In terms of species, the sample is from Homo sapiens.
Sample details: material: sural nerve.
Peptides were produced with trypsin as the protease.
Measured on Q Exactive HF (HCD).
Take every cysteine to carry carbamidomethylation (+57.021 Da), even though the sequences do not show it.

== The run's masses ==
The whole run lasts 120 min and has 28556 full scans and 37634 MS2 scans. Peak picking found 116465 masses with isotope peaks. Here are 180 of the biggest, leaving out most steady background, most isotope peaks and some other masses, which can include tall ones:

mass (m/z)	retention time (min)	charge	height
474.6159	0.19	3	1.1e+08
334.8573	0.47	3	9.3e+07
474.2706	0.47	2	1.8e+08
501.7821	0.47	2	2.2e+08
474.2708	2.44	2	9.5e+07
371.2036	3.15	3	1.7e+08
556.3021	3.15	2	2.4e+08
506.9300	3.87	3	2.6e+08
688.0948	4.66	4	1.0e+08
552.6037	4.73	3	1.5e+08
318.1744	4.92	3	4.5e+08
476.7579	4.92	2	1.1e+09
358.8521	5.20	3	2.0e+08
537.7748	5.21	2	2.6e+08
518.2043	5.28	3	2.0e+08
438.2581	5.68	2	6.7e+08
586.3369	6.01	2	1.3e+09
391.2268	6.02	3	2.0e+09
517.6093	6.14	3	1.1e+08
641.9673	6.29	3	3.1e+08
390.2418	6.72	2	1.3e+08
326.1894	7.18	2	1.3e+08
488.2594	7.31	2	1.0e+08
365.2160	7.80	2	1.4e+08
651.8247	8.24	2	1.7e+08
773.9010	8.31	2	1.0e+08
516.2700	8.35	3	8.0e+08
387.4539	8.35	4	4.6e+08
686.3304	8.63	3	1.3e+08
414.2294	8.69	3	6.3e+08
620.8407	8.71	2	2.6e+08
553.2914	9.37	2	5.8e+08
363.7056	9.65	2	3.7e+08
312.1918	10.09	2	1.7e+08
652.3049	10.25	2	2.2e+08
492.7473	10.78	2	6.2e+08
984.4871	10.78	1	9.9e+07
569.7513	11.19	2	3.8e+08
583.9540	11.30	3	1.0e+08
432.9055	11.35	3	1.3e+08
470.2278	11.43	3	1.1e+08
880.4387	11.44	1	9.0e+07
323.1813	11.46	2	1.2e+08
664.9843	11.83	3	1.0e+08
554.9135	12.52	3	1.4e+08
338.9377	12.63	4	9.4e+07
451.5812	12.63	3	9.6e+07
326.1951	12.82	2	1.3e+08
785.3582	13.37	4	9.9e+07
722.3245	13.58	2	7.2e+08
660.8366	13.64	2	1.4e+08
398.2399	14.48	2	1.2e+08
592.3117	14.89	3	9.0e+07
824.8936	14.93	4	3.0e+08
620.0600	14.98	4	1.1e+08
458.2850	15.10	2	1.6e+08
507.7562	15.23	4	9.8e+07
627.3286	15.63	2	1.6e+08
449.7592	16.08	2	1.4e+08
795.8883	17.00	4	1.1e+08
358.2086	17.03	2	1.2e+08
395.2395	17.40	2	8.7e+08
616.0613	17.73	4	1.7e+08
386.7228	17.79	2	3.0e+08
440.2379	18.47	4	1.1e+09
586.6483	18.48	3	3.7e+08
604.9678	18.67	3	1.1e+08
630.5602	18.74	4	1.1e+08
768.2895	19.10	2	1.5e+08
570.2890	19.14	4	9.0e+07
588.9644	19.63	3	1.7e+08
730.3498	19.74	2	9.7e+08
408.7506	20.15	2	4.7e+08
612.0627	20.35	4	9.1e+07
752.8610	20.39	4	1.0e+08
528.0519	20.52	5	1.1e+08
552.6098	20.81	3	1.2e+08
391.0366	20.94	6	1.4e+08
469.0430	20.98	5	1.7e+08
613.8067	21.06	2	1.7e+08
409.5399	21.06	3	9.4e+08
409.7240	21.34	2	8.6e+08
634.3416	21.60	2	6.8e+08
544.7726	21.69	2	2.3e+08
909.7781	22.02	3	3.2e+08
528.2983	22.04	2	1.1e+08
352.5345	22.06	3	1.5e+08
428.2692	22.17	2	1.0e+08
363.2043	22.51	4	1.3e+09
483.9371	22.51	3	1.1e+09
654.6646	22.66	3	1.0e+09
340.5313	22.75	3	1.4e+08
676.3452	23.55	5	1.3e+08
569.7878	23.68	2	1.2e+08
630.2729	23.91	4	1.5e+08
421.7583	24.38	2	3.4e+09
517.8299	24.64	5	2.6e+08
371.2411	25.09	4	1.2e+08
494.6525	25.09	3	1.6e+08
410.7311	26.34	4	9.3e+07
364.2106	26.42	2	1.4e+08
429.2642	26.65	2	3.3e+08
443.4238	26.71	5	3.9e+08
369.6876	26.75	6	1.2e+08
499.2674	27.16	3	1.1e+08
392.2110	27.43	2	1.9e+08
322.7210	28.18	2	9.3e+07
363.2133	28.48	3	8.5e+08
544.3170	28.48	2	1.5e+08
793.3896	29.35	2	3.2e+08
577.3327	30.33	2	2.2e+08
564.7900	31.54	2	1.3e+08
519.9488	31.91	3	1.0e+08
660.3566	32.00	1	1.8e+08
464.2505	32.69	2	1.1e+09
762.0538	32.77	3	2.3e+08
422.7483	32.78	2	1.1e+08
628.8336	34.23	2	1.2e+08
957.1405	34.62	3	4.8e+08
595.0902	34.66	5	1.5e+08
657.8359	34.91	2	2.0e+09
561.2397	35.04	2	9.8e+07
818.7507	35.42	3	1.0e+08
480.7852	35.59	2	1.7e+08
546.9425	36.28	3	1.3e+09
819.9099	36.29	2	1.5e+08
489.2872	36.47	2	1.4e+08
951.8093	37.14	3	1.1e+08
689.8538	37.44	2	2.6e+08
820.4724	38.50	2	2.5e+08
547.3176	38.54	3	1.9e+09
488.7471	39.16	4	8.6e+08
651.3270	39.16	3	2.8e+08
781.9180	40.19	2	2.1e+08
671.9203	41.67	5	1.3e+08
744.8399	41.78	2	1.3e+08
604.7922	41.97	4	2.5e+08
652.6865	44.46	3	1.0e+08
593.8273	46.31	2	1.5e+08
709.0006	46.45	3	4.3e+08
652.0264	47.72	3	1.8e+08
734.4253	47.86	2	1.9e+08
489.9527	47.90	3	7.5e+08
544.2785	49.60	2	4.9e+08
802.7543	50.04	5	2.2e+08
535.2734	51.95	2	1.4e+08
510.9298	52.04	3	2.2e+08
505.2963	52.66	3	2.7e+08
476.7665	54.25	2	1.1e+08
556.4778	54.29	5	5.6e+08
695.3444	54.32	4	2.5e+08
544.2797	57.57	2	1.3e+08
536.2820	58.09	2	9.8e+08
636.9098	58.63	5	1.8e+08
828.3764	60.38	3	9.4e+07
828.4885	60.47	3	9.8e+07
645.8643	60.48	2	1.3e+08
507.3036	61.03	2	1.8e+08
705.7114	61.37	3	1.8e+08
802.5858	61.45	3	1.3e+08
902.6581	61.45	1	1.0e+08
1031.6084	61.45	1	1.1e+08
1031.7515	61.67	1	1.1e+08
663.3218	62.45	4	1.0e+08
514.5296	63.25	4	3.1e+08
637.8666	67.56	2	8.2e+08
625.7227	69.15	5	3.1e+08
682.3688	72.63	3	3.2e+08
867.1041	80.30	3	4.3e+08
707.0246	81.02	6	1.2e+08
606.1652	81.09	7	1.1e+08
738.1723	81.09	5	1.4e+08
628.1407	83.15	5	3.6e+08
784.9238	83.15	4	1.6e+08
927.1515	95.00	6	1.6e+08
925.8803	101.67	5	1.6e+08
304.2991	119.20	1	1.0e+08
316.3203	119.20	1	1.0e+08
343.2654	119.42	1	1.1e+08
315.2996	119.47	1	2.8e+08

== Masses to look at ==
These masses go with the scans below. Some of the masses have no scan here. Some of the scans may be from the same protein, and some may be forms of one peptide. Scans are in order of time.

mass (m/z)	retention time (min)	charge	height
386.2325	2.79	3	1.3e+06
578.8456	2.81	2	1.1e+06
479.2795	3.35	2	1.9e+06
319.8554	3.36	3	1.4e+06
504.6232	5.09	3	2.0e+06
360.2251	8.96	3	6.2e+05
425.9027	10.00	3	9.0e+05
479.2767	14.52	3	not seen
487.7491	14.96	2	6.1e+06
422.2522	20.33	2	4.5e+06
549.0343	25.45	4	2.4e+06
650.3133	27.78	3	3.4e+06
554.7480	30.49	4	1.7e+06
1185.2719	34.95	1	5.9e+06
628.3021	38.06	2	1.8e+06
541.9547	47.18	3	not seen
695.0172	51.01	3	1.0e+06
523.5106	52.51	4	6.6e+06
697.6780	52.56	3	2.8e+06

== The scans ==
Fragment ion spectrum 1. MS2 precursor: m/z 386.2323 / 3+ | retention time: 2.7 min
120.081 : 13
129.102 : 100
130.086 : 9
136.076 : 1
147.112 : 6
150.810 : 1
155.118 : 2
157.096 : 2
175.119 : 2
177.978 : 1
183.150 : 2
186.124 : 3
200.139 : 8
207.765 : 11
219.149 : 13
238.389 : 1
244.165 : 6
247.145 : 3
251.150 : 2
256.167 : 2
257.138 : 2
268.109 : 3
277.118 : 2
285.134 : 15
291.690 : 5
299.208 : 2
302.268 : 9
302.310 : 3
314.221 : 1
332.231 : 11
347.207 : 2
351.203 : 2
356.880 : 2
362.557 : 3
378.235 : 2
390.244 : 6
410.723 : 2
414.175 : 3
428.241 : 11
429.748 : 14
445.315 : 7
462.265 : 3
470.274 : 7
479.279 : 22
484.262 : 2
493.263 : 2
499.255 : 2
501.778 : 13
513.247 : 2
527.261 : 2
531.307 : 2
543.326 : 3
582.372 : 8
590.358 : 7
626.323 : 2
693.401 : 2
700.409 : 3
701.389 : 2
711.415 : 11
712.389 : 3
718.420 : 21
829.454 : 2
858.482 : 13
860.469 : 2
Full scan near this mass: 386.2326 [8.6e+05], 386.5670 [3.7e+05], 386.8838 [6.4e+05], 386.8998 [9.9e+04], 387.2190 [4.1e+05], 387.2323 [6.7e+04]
Labelled peaks: 120.081 [imm F], 129.102 [y1-H2O], 130.086 [y1-NH3], 147.112 [y1], 200.139 [b2], 291.690 [y5²⁺], 299.208 [b3], 314.221 [y3-H2O], 332.231 [y3], 347.207 [y6-H2O²⁺], 362.557 [y9³⁺], 414.175 [int. FEH], 429.748 [y7²⁺], 445.315 [y4], 470.274 [y8-H2O²⁺], 479.279 [y8²⁺], 513.247 [int. VFEH], 527.261 [int. FEHI], 543.326 [y9²⁺], 582.372 [y5], 693.401 [y6-H2O], 711.415 [y6], 858.482 [y7]
Rank 1: AKVFEHIGKK (99%)

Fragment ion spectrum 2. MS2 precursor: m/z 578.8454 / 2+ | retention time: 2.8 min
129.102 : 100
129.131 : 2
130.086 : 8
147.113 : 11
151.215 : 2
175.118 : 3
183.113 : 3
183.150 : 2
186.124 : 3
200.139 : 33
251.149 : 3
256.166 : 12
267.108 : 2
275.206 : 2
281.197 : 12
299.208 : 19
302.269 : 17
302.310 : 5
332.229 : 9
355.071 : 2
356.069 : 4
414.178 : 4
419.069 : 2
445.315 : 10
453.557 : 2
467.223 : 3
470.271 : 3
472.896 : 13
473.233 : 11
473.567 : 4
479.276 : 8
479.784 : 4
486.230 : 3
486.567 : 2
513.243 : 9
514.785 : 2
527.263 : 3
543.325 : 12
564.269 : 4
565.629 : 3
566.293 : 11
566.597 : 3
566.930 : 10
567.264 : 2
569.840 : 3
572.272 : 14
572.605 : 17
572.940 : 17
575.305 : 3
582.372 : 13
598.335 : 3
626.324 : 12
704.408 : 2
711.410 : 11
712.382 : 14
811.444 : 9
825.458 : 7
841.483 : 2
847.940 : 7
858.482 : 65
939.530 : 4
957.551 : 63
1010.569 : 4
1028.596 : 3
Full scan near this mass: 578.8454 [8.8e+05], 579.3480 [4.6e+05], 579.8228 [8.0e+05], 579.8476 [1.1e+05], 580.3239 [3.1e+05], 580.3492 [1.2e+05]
Same neutral mass as scan 1, in a different charge state and at about the same time. Recurring here: that scan's y1, y3, y4, y5, y6, y7, y8²⁺ and y9²⁺.
Labelled peaks: 129.102 [y1-H2O], 130.086 [y1-NH3], 147.113 [y1], 183.113 [b2-NH3], 186.124 [int. GK], 200.139 [b2], 251.149 [int. HI], 267.108 [int. EH], 275.206 [y2], 281.197 [b3-H2O], 299.208 [b3], 332.229 [y3], 414.178 [int. FEH], 445.315 [y4], 470.271 [y8-H2O²⁺], 479.276 [y8²⁺], 513.243 [int. VFEH], 527.263 [int. FEHI], 543.325 [y9²⁺], 569.840 [precursor-H2O²⁺], 582.372 [y5], 711.410 [y6], 712.382 [b6], 825.458 [b7], 858.482 [y7], 939.530 [y8-H2O], 957.551 [y8], 1010.569 [b9]
Rank 1: AKVFEHIGKK (99%)

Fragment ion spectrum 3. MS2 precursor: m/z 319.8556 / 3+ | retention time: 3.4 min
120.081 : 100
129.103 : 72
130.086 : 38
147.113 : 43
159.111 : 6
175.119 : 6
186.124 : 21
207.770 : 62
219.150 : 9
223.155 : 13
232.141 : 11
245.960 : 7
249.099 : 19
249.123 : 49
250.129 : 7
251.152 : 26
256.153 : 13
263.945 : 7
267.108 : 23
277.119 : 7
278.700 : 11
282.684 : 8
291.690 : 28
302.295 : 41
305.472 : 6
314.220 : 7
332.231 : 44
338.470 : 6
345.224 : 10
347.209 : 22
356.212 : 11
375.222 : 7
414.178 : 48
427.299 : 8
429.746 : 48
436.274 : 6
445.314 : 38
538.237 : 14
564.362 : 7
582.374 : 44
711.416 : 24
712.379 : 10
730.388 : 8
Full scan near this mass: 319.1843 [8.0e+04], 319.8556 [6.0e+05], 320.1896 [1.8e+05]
Compared with scan 1, the neutral mass is about 199.13 Da lighter. The peaks in common include that scan's y1, y3, y4, y5, y5²⁺, y6 and y7²⁺.
Labelled peaks: 120.081 [imm F], 129.103 [y1-H2O], 130.086 [y1-NH3], 147.113 [y1], 186.124 [int. GK], 219.150 [a2], 223.155 [int. HI-CO], 249.099 [int. EH-H2O], 249.123 [int. FE-CO], 251.152 [int. HI], 267.108 [int. EH], 277.119 [int. FE], 291.690 [y5²⁺], 314.220 [y3-H2O], 332.231 [y3], 347.209 [y6-H2O²⁺], 356.212 [y6²⁺], 414.178 [int. FEH], 429.746 [y7²⁺], 445.314 [y4], 582.374 [y5], 711.416 [y6]
Rank 1: VFEHIGKK (99%)

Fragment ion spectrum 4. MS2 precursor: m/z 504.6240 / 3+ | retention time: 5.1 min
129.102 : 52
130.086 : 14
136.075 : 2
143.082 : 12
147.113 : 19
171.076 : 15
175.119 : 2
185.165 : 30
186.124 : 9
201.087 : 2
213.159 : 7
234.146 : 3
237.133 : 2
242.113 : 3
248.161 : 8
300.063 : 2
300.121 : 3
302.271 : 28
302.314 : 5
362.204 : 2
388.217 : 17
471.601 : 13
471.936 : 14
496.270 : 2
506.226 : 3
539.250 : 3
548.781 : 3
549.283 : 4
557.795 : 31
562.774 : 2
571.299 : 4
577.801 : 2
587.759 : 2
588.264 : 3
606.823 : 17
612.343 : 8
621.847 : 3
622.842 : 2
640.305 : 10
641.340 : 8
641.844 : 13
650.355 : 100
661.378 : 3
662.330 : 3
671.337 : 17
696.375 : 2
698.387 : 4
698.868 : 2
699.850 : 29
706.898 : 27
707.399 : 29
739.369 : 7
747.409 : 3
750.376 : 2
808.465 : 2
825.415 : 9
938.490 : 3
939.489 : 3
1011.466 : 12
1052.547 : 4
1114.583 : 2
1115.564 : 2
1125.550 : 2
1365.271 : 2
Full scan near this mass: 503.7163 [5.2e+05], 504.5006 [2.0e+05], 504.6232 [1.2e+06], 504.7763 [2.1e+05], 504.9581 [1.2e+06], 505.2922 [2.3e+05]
Labelled peaks: 129.102 [y1-H2O], 130.086 [y1-NH3], 147.113 [y1], 185.165 [a2], 186.124 [int. GK], 213.159 [b2], 248.161 [y2], 362.204 [y3], 471.601 [y12³⁺], 471.936 [y12³⁺ 13C], 549.283 [y9-NH3²⁺], 557.795 [y9²⁺], 621.847 [y10²⁺], 640.305 [int. PRQEE], 641.844 [y11-NH3²⁺], 650.355 [y11²⁺], 698.387 [y12-NH3²⁺], 706.898 [y12²⁺], 707.399 [y12²⁺ 13C], 1114.583 [y9]
Rank 1: VLGKPRQEELNTK (99%)

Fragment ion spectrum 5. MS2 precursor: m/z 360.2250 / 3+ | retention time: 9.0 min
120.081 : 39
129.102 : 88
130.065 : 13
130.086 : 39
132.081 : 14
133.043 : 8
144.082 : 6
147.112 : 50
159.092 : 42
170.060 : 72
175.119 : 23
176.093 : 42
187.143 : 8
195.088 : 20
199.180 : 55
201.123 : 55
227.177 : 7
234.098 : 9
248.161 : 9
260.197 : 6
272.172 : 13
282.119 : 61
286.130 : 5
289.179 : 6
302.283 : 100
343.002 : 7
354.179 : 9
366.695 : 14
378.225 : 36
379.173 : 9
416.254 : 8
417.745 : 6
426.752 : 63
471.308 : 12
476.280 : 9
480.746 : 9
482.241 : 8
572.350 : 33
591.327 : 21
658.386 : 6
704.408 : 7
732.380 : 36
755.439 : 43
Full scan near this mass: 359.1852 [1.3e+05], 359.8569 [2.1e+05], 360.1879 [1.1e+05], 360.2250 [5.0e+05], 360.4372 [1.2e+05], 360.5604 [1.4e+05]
Labelled peaks: 129.102 [y1-H2O], 130.086 [y1-NH3], 147.112 [y1], 199.180 [a2], 227.177 [b2], 248.161 [y2], 378.225 [y7²⁺], 416.254 [y4], 417.745 [y8-H2O²⁺], 426.752 [y8²⁺], 658.386 [y6], 755.439 [y7]
Rank 1: LLPPKNPATK (99%)

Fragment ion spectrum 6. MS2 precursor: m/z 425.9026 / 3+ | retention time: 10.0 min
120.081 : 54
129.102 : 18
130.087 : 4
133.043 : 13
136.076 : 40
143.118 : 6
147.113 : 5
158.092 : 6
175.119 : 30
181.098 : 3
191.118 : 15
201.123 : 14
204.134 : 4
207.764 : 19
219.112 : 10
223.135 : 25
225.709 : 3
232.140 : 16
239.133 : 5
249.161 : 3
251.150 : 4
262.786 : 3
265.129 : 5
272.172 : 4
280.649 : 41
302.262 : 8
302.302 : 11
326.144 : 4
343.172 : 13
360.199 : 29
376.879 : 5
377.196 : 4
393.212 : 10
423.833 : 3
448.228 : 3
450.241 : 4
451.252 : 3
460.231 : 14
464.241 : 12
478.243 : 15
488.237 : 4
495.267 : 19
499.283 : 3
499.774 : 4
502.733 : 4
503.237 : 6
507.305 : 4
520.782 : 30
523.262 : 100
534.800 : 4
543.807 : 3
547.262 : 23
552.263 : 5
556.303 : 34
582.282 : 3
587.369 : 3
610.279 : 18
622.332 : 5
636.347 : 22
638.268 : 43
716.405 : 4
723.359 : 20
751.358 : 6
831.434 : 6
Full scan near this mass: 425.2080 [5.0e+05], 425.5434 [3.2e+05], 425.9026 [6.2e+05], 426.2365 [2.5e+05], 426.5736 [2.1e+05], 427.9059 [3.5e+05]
Labelled peaks: 120.081 [imm F], 158.092 [y1-NH3], 175.119 [y1], 191.118 [a2], 219.112 [b2], 223.135 [y4²⁺], 232.140 [y2], 280.649 [y5²⁺], 376.879 [y10³⁺], 464.241 [y8-NH3²⁺], 520.782 [y9-NH3²⁺], 556.303 [y10-NH3²⁺], 587.369 [b5], 716.405 [b6], 831.434 [b7]
Rank 1: FALVREDRGGR (95%)
Further peaks fit a co-eluting peptide: RYGTCIYQGR/3 at m/z 425.21, with 360.199 [y3], 478.243 [b4], 523.262 [y4], 636.347 [y5], 638.268 [b5], 751.358 [b6]

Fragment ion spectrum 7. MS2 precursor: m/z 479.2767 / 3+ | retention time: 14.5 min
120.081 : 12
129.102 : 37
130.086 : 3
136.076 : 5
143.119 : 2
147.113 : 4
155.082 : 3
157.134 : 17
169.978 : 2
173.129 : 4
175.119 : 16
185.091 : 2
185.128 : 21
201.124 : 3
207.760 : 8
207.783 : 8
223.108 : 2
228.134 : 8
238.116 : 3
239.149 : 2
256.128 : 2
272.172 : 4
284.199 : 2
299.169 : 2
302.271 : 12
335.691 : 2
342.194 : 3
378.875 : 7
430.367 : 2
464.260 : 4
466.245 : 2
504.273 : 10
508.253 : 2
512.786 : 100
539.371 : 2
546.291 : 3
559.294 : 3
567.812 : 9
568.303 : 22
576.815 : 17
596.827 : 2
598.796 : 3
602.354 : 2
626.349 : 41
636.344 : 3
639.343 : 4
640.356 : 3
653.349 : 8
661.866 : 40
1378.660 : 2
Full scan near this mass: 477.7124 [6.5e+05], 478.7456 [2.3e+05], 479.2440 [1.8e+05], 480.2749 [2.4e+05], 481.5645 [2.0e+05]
Labelled peaks: 155.082 [int. PG], 157.134 [a2], 173.129 [int. TV-CO], 175.119 [y1], 185.128 [b2], 201.124 [int. TV], 228.134 [int. VQ], 238.116 [int. PGT-H2O], 256.128 [int. PGT], 284.199 [b3], 299.169 [int. AVQ], 335.691 [y6²⁺], 464.260 [y9²⁺], 504.273 [y10-NH3²⁺], 512.786 [y10²⁺], 567.812 [y11-H2O²⁺], 568.303 [y11-NH3²⁺], 576.815 [y11²⁺], 626.349 [y12²⁺], 653.349 [y6-NH3], 661.866 [y13²⁺]
Rank 1: IAVQPGTVGPQGRR (99%)

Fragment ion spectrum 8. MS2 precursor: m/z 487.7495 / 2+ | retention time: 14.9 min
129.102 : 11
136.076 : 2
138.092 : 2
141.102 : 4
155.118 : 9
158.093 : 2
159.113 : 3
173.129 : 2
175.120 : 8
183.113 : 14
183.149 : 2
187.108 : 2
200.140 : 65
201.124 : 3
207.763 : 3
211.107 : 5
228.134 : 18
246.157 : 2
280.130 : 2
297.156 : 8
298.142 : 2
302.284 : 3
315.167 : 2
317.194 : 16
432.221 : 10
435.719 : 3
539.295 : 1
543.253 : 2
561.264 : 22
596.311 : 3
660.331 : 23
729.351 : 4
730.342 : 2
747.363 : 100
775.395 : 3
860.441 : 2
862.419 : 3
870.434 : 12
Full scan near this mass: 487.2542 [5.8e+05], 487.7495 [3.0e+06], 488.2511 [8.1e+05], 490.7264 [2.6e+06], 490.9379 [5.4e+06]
Labelled peaks: 158.093 [y1-NH3], 159.113 [int. SV-CO], 173.129 [int. LS-CO], 175.120 [y1], 183.113 [int. LS-H2O], 187.108 [int. SV], 200.140 [a2], 201.124 [int. LS], 211.107 [b2-NH3], 228.134 [b2], 246.157 [y2], 297.156 [b3-H2O], 298.142 [b3-NH3], 315.167 [b3], 317.194 [y3], 432.221 [y4], 543.253 [y5-H2O], 561.264 [y5], 660.331 [y6], 730.342 [y7-NH3], 747.363 [y7], 860.441 [y8]
Rank 1: NLSVEDAAR (99%)

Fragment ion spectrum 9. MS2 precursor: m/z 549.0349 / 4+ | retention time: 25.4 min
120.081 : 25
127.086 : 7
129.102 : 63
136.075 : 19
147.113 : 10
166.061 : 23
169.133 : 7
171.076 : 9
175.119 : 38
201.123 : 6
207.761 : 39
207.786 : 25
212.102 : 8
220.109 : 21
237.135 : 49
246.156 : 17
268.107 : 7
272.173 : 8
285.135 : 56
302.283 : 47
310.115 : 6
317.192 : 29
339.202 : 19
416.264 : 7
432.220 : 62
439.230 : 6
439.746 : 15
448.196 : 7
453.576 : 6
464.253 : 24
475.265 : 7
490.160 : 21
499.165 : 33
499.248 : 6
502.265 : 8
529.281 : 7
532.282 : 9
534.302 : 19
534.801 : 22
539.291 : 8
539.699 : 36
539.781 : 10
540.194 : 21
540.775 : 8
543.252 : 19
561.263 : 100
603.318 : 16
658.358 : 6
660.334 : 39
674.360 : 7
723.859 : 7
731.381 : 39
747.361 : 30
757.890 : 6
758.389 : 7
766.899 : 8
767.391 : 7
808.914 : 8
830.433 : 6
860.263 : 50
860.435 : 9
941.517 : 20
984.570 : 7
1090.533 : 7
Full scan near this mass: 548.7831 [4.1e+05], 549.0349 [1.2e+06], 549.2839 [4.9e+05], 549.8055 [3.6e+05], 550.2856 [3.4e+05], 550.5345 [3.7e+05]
Labelled peaks: 120.081 [imm F], 136.075 [imm Y], 175.119 [y1], 246.156 [y2], 285.135 [b2], 317.192 [y3], 432.220 [y4], 448.196 [b3], 543.252 [y5-H2O], 561.263 [y5], 660.334 [y6], 747.361 [y7], 757.890 [b13-H2O²⁺], 758.389 [y14²⁺], 766.899 [b13²⁺], 808.914 [y15²⁺], 1090.533 [b9]
Rank 1: FHYKTDQGIKNLSVEDAAR via the M+1 peak (99%)

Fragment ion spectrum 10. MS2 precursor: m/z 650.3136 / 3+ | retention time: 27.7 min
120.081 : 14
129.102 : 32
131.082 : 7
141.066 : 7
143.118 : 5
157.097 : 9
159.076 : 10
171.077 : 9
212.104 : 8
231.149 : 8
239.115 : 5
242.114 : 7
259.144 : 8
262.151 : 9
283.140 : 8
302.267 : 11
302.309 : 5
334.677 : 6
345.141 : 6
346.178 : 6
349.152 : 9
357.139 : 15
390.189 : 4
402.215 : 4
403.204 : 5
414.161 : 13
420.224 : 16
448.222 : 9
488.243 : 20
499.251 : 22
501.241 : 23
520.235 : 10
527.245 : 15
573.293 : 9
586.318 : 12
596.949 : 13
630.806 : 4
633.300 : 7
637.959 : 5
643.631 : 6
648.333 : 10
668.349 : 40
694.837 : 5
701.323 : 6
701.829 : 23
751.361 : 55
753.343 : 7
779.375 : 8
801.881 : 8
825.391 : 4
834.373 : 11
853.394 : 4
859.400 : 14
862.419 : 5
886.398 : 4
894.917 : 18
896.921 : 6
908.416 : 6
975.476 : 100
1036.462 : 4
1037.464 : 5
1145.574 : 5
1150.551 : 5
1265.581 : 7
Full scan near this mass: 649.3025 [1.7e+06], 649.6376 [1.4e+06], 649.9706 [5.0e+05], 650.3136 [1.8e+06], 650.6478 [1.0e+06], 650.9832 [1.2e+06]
Labelled peaks: 120.081 [imm F], 129.102 [a2], 157.097 [b2], 171.077 [int. P(+15.99)G], 212.104 [int. GGP], 242.114 [int. P(+15.99)GA], 283.140 [b4-H2O], 334.677 [y7²⁺], 357.139 [int. P(+15.99)GAD], 403.204 [y8²⁺], 414.161 [int. P(+15.99)GADG], 420.224 [a5], 448.222 [b5], 488.243 [y10²⁺], 527.245 [int. P(+15.99)GADGI], 573.293 [y12²⁺], 630.806 [y13²⁺], 668.349 [y7], 694.837 [y15²⁺], 751.361 [y16²⁺], 853.394 [y18²⁺], 862.419 [y9], 896.921 [y19²⁺], 975.476 [y10], 1145.574 [y12]
Rank 1: GVSGFP(+15.99)GADGIP(+15.99)GHPGQGGPR (90%)

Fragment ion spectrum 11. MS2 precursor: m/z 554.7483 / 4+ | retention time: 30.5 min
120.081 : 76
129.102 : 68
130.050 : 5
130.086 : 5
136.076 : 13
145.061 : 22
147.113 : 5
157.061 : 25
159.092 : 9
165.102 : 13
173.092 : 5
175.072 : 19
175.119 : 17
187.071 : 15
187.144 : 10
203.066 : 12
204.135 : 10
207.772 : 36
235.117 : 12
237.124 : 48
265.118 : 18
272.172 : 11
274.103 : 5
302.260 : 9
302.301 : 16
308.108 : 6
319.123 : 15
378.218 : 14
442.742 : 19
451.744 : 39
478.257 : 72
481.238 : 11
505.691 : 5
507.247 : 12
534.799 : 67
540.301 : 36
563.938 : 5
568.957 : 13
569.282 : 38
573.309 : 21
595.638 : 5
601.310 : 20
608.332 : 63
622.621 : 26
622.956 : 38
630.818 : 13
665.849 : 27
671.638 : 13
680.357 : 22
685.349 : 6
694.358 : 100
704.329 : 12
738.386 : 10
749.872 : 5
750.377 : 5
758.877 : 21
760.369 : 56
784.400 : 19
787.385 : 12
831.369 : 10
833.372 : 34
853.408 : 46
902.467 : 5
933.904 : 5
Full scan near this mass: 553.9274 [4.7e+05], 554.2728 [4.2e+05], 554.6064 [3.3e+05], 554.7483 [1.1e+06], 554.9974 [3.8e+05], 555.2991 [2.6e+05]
Labelled peaks: 120.081 [imm F], 159.092 [imm W], 175.072 [a2], 175.119 [y1], 203.066 [b2], 442.742 [y8-H2O²⁺], 451.744 [y8²⁺], 507.247 [y13³⁺], 569.282 [y14³⁺], 573.309 [y10²⁺], 622.621 [y15³⁺], 622.956 [y15³⁺ 13C], 630.818 [y11²⁺], 671.638 [y16³⁺], 680.357 [y12²⁺], 760.369 [y13²⁺], 853.408 [y14²⁺]
Rank 1: SDFCWCVDKDGREVQGTR via the M+1 peak (99%)

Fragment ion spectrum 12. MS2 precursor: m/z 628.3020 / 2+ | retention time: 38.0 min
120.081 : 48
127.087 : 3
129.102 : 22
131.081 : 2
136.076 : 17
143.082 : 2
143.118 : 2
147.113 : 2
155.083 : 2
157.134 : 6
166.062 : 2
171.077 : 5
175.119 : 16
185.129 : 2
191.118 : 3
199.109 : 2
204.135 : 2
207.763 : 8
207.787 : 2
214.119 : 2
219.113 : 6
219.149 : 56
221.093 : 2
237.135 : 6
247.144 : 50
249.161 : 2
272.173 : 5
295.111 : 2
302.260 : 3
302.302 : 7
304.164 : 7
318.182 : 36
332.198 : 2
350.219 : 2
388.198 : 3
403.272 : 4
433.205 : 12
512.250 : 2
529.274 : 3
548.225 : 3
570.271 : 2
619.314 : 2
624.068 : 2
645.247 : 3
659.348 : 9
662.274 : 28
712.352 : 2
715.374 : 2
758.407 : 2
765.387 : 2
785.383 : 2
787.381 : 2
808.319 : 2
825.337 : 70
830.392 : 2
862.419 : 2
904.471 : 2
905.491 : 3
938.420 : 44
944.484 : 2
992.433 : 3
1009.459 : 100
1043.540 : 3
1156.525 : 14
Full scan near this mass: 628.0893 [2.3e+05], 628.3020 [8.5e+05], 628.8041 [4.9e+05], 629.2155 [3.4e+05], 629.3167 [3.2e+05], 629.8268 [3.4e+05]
Labelled peaks: 120.081 [imm F], 136.076 [imm Y], 157.134 [int. AL-CO], 175.119 [y1], 185.129 [int. AL], 191.118 [int. FA-CO], 219.113 [int. FA], 219.149 [a2], 247.144 [b2], 304.164 [y2], 318.182 [b3], 332.198 [int. FAL], 433.205 [y3], 548.225 [y4], 645.247 [y5-NH3], 662.274 [y5], 825.337 [y6], 938.420 [y7], 992.433 [y8-NH3], 1009.459 [y8], 1156.525 [y9]
Rank 1: VFALYNDEER (99%)

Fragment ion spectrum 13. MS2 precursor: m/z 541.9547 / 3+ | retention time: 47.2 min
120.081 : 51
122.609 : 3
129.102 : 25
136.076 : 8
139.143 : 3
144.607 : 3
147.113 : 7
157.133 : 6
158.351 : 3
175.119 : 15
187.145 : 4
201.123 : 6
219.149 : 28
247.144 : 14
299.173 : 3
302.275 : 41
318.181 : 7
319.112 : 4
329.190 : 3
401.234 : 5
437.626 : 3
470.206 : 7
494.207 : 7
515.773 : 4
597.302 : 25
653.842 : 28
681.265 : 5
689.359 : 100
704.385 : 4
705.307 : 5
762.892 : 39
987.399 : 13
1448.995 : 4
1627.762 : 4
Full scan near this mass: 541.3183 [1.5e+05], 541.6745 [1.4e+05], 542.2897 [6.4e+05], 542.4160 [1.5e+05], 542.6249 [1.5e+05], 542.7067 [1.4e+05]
Against scan 12, the neutral mass is about 368.25 Da heavier. Shared peaks include that scan's b2, b3 and y1.
Labelled peaks: 120.081 [imm F], 136.076 [imm Y], 144.607 [y2²⁺], 175.119 [y1], 219.149 [a2], 247.144 [b2], 318.181 [b3], 401.234 [y6²⁺], 515.773 [y8²⁺], 597.302 [y9²⁺], 653.842 [y10²⁺], 689.359 [y11²⁺], 762.892 [y12²⁺]
Rank 1: VFALYNDEERVLR (99%)

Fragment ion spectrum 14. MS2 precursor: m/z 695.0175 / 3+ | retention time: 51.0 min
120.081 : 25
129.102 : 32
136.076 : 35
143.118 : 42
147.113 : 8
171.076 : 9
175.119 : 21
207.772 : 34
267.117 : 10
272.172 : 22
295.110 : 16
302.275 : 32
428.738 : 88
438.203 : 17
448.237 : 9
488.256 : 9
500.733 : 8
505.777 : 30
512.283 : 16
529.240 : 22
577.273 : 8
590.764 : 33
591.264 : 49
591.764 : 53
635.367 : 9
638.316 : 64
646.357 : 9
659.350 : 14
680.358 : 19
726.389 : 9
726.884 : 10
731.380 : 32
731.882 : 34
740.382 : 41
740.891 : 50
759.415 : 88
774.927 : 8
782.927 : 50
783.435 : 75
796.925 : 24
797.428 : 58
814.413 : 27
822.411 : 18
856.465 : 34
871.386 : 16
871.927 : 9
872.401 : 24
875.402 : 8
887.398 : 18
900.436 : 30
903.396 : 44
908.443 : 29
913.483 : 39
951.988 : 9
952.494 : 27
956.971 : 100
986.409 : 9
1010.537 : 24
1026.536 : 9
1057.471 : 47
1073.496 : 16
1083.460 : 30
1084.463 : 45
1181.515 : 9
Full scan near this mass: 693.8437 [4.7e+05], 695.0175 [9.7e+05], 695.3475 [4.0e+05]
Labelled peaks: 120.081 [imm F], 143.118 [a2], 175.119 [y1], 272.172 [y2], 428.738 [y8²⁺], 438.203 [b5-H2O], 505.777 [y10²⁺], 577.273 [b12-NH3²⁺], 638.316 [y19³⁺], 646.357 [y6], 740.382 [b8], 759.415 [y7], 814.413 [y16²⁺], 856.465 [y8], 871.927 [y17²⁺], 900.436 [y18²⁺], 913.483 [y9], 956.971 [y19²⁺], 1010.537 [y10], 1073.496 [b11]
Rank 1: GLP(+15.99)GDAGREGFPGPP(+15.99)GFIGPR (70%)

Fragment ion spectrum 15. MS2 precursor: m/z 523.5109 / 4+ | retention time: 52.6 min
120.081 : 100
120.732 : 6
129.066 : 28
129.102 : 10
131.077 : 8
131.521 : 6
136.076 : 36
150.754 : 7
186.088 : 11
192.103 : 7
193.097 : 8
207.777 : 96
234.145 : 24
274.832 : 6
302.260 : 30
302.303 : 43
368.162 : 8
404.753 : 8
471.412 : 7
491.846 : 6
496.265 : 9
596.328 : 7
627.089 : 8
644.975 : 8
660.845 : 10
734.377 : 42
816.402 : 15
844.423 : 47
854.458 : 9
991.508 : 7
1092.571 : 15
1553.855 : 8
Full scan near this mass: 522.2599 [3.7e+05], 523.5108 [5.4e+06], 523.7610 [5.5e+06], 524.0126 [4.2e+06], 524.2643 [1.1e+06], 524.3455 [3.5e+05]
Labelled peaks: 120.081 [imm F], 129.066 [b2], 129.102 [y1-H2O], 136.076 [imm Y], 186.088 [b3], 234.145 [y2], 368.162 [int. FGY], 496.265 [y8²⁺], 596.328 [y10²⁺], 660.845 [y11²⁺], 734.377 [y12²⁺], 844.423 [y14²⁺], 854.458 [y7], 1092.571 [y9]
Rank 1: GAGAFGYFEVTHDITKYSK (99%)

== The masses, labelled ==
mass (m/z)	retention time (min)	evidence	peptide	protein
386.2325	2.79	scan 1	AKVFEHIGKK	CAT
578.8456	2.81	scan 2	AKVFEHIGKK	CAT
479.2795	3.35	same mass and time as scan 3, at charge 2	VFEHIGKK	CAT
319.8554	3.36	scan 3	VFEHIGKK	CAT
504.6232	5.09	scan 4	VLGKPRQEELNTK	MYL3
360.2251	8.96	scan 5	LLPPKNPATK	CPNE3
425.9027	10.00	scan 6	FALVREDRGGR	A1BG
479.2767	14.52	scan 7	IAVQPGTVGPQGRR	COL4A2
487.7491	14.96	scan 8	NLSVEDAAR	CAT
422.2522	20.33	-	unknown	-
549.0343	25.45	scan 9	FHYKTDQGIKNLSVEDAAR via the M+1 peak	CAT
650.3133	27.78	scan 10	GVSGFP(+15.99)GADGIP(+15.99)GHPGQGGPR	COL4A2
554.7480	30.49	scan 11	SDFCWCVDKDGREVQGTR via the M+1 peak	NID2
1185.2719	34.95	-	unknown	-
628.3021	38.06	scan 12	VFALYNDEER	NID2
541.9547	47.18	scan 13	VFALYNDEERVLR	NID2
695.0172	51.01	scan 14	GLP(+15.99)GDAGREGFPGPP(+15.99)GFIGPR (uncertain)	COL4A2, if the peptide is right
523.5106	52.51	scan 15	GAGAFGYFEVTHDITKYSK	CAT
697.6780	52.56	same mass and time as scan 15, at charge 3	GAGAFGYFEVTHDITKYSK	CAT

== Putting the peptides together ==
- Scans 1, 2, 3, 8, 9 and 15: 5 peptides of Catalase (CAT, P04040). These scans cover residues 78-106 and 234-252 of its 527 residues.
- Scans 7 and 10: 2 peptides of Collagen alpha-2(IV) chain (COL4A2, P08572). These scans cover residues 109-129 and 1397-1410 of its 1712 residues. Scan 14 may belong here too.
- Scans 11, 12 and 13: 3 peptides of Nidogen-2 (NID2, Q14112). These scans cover residues 729-741 and 1058-1075 of its 1375 residues.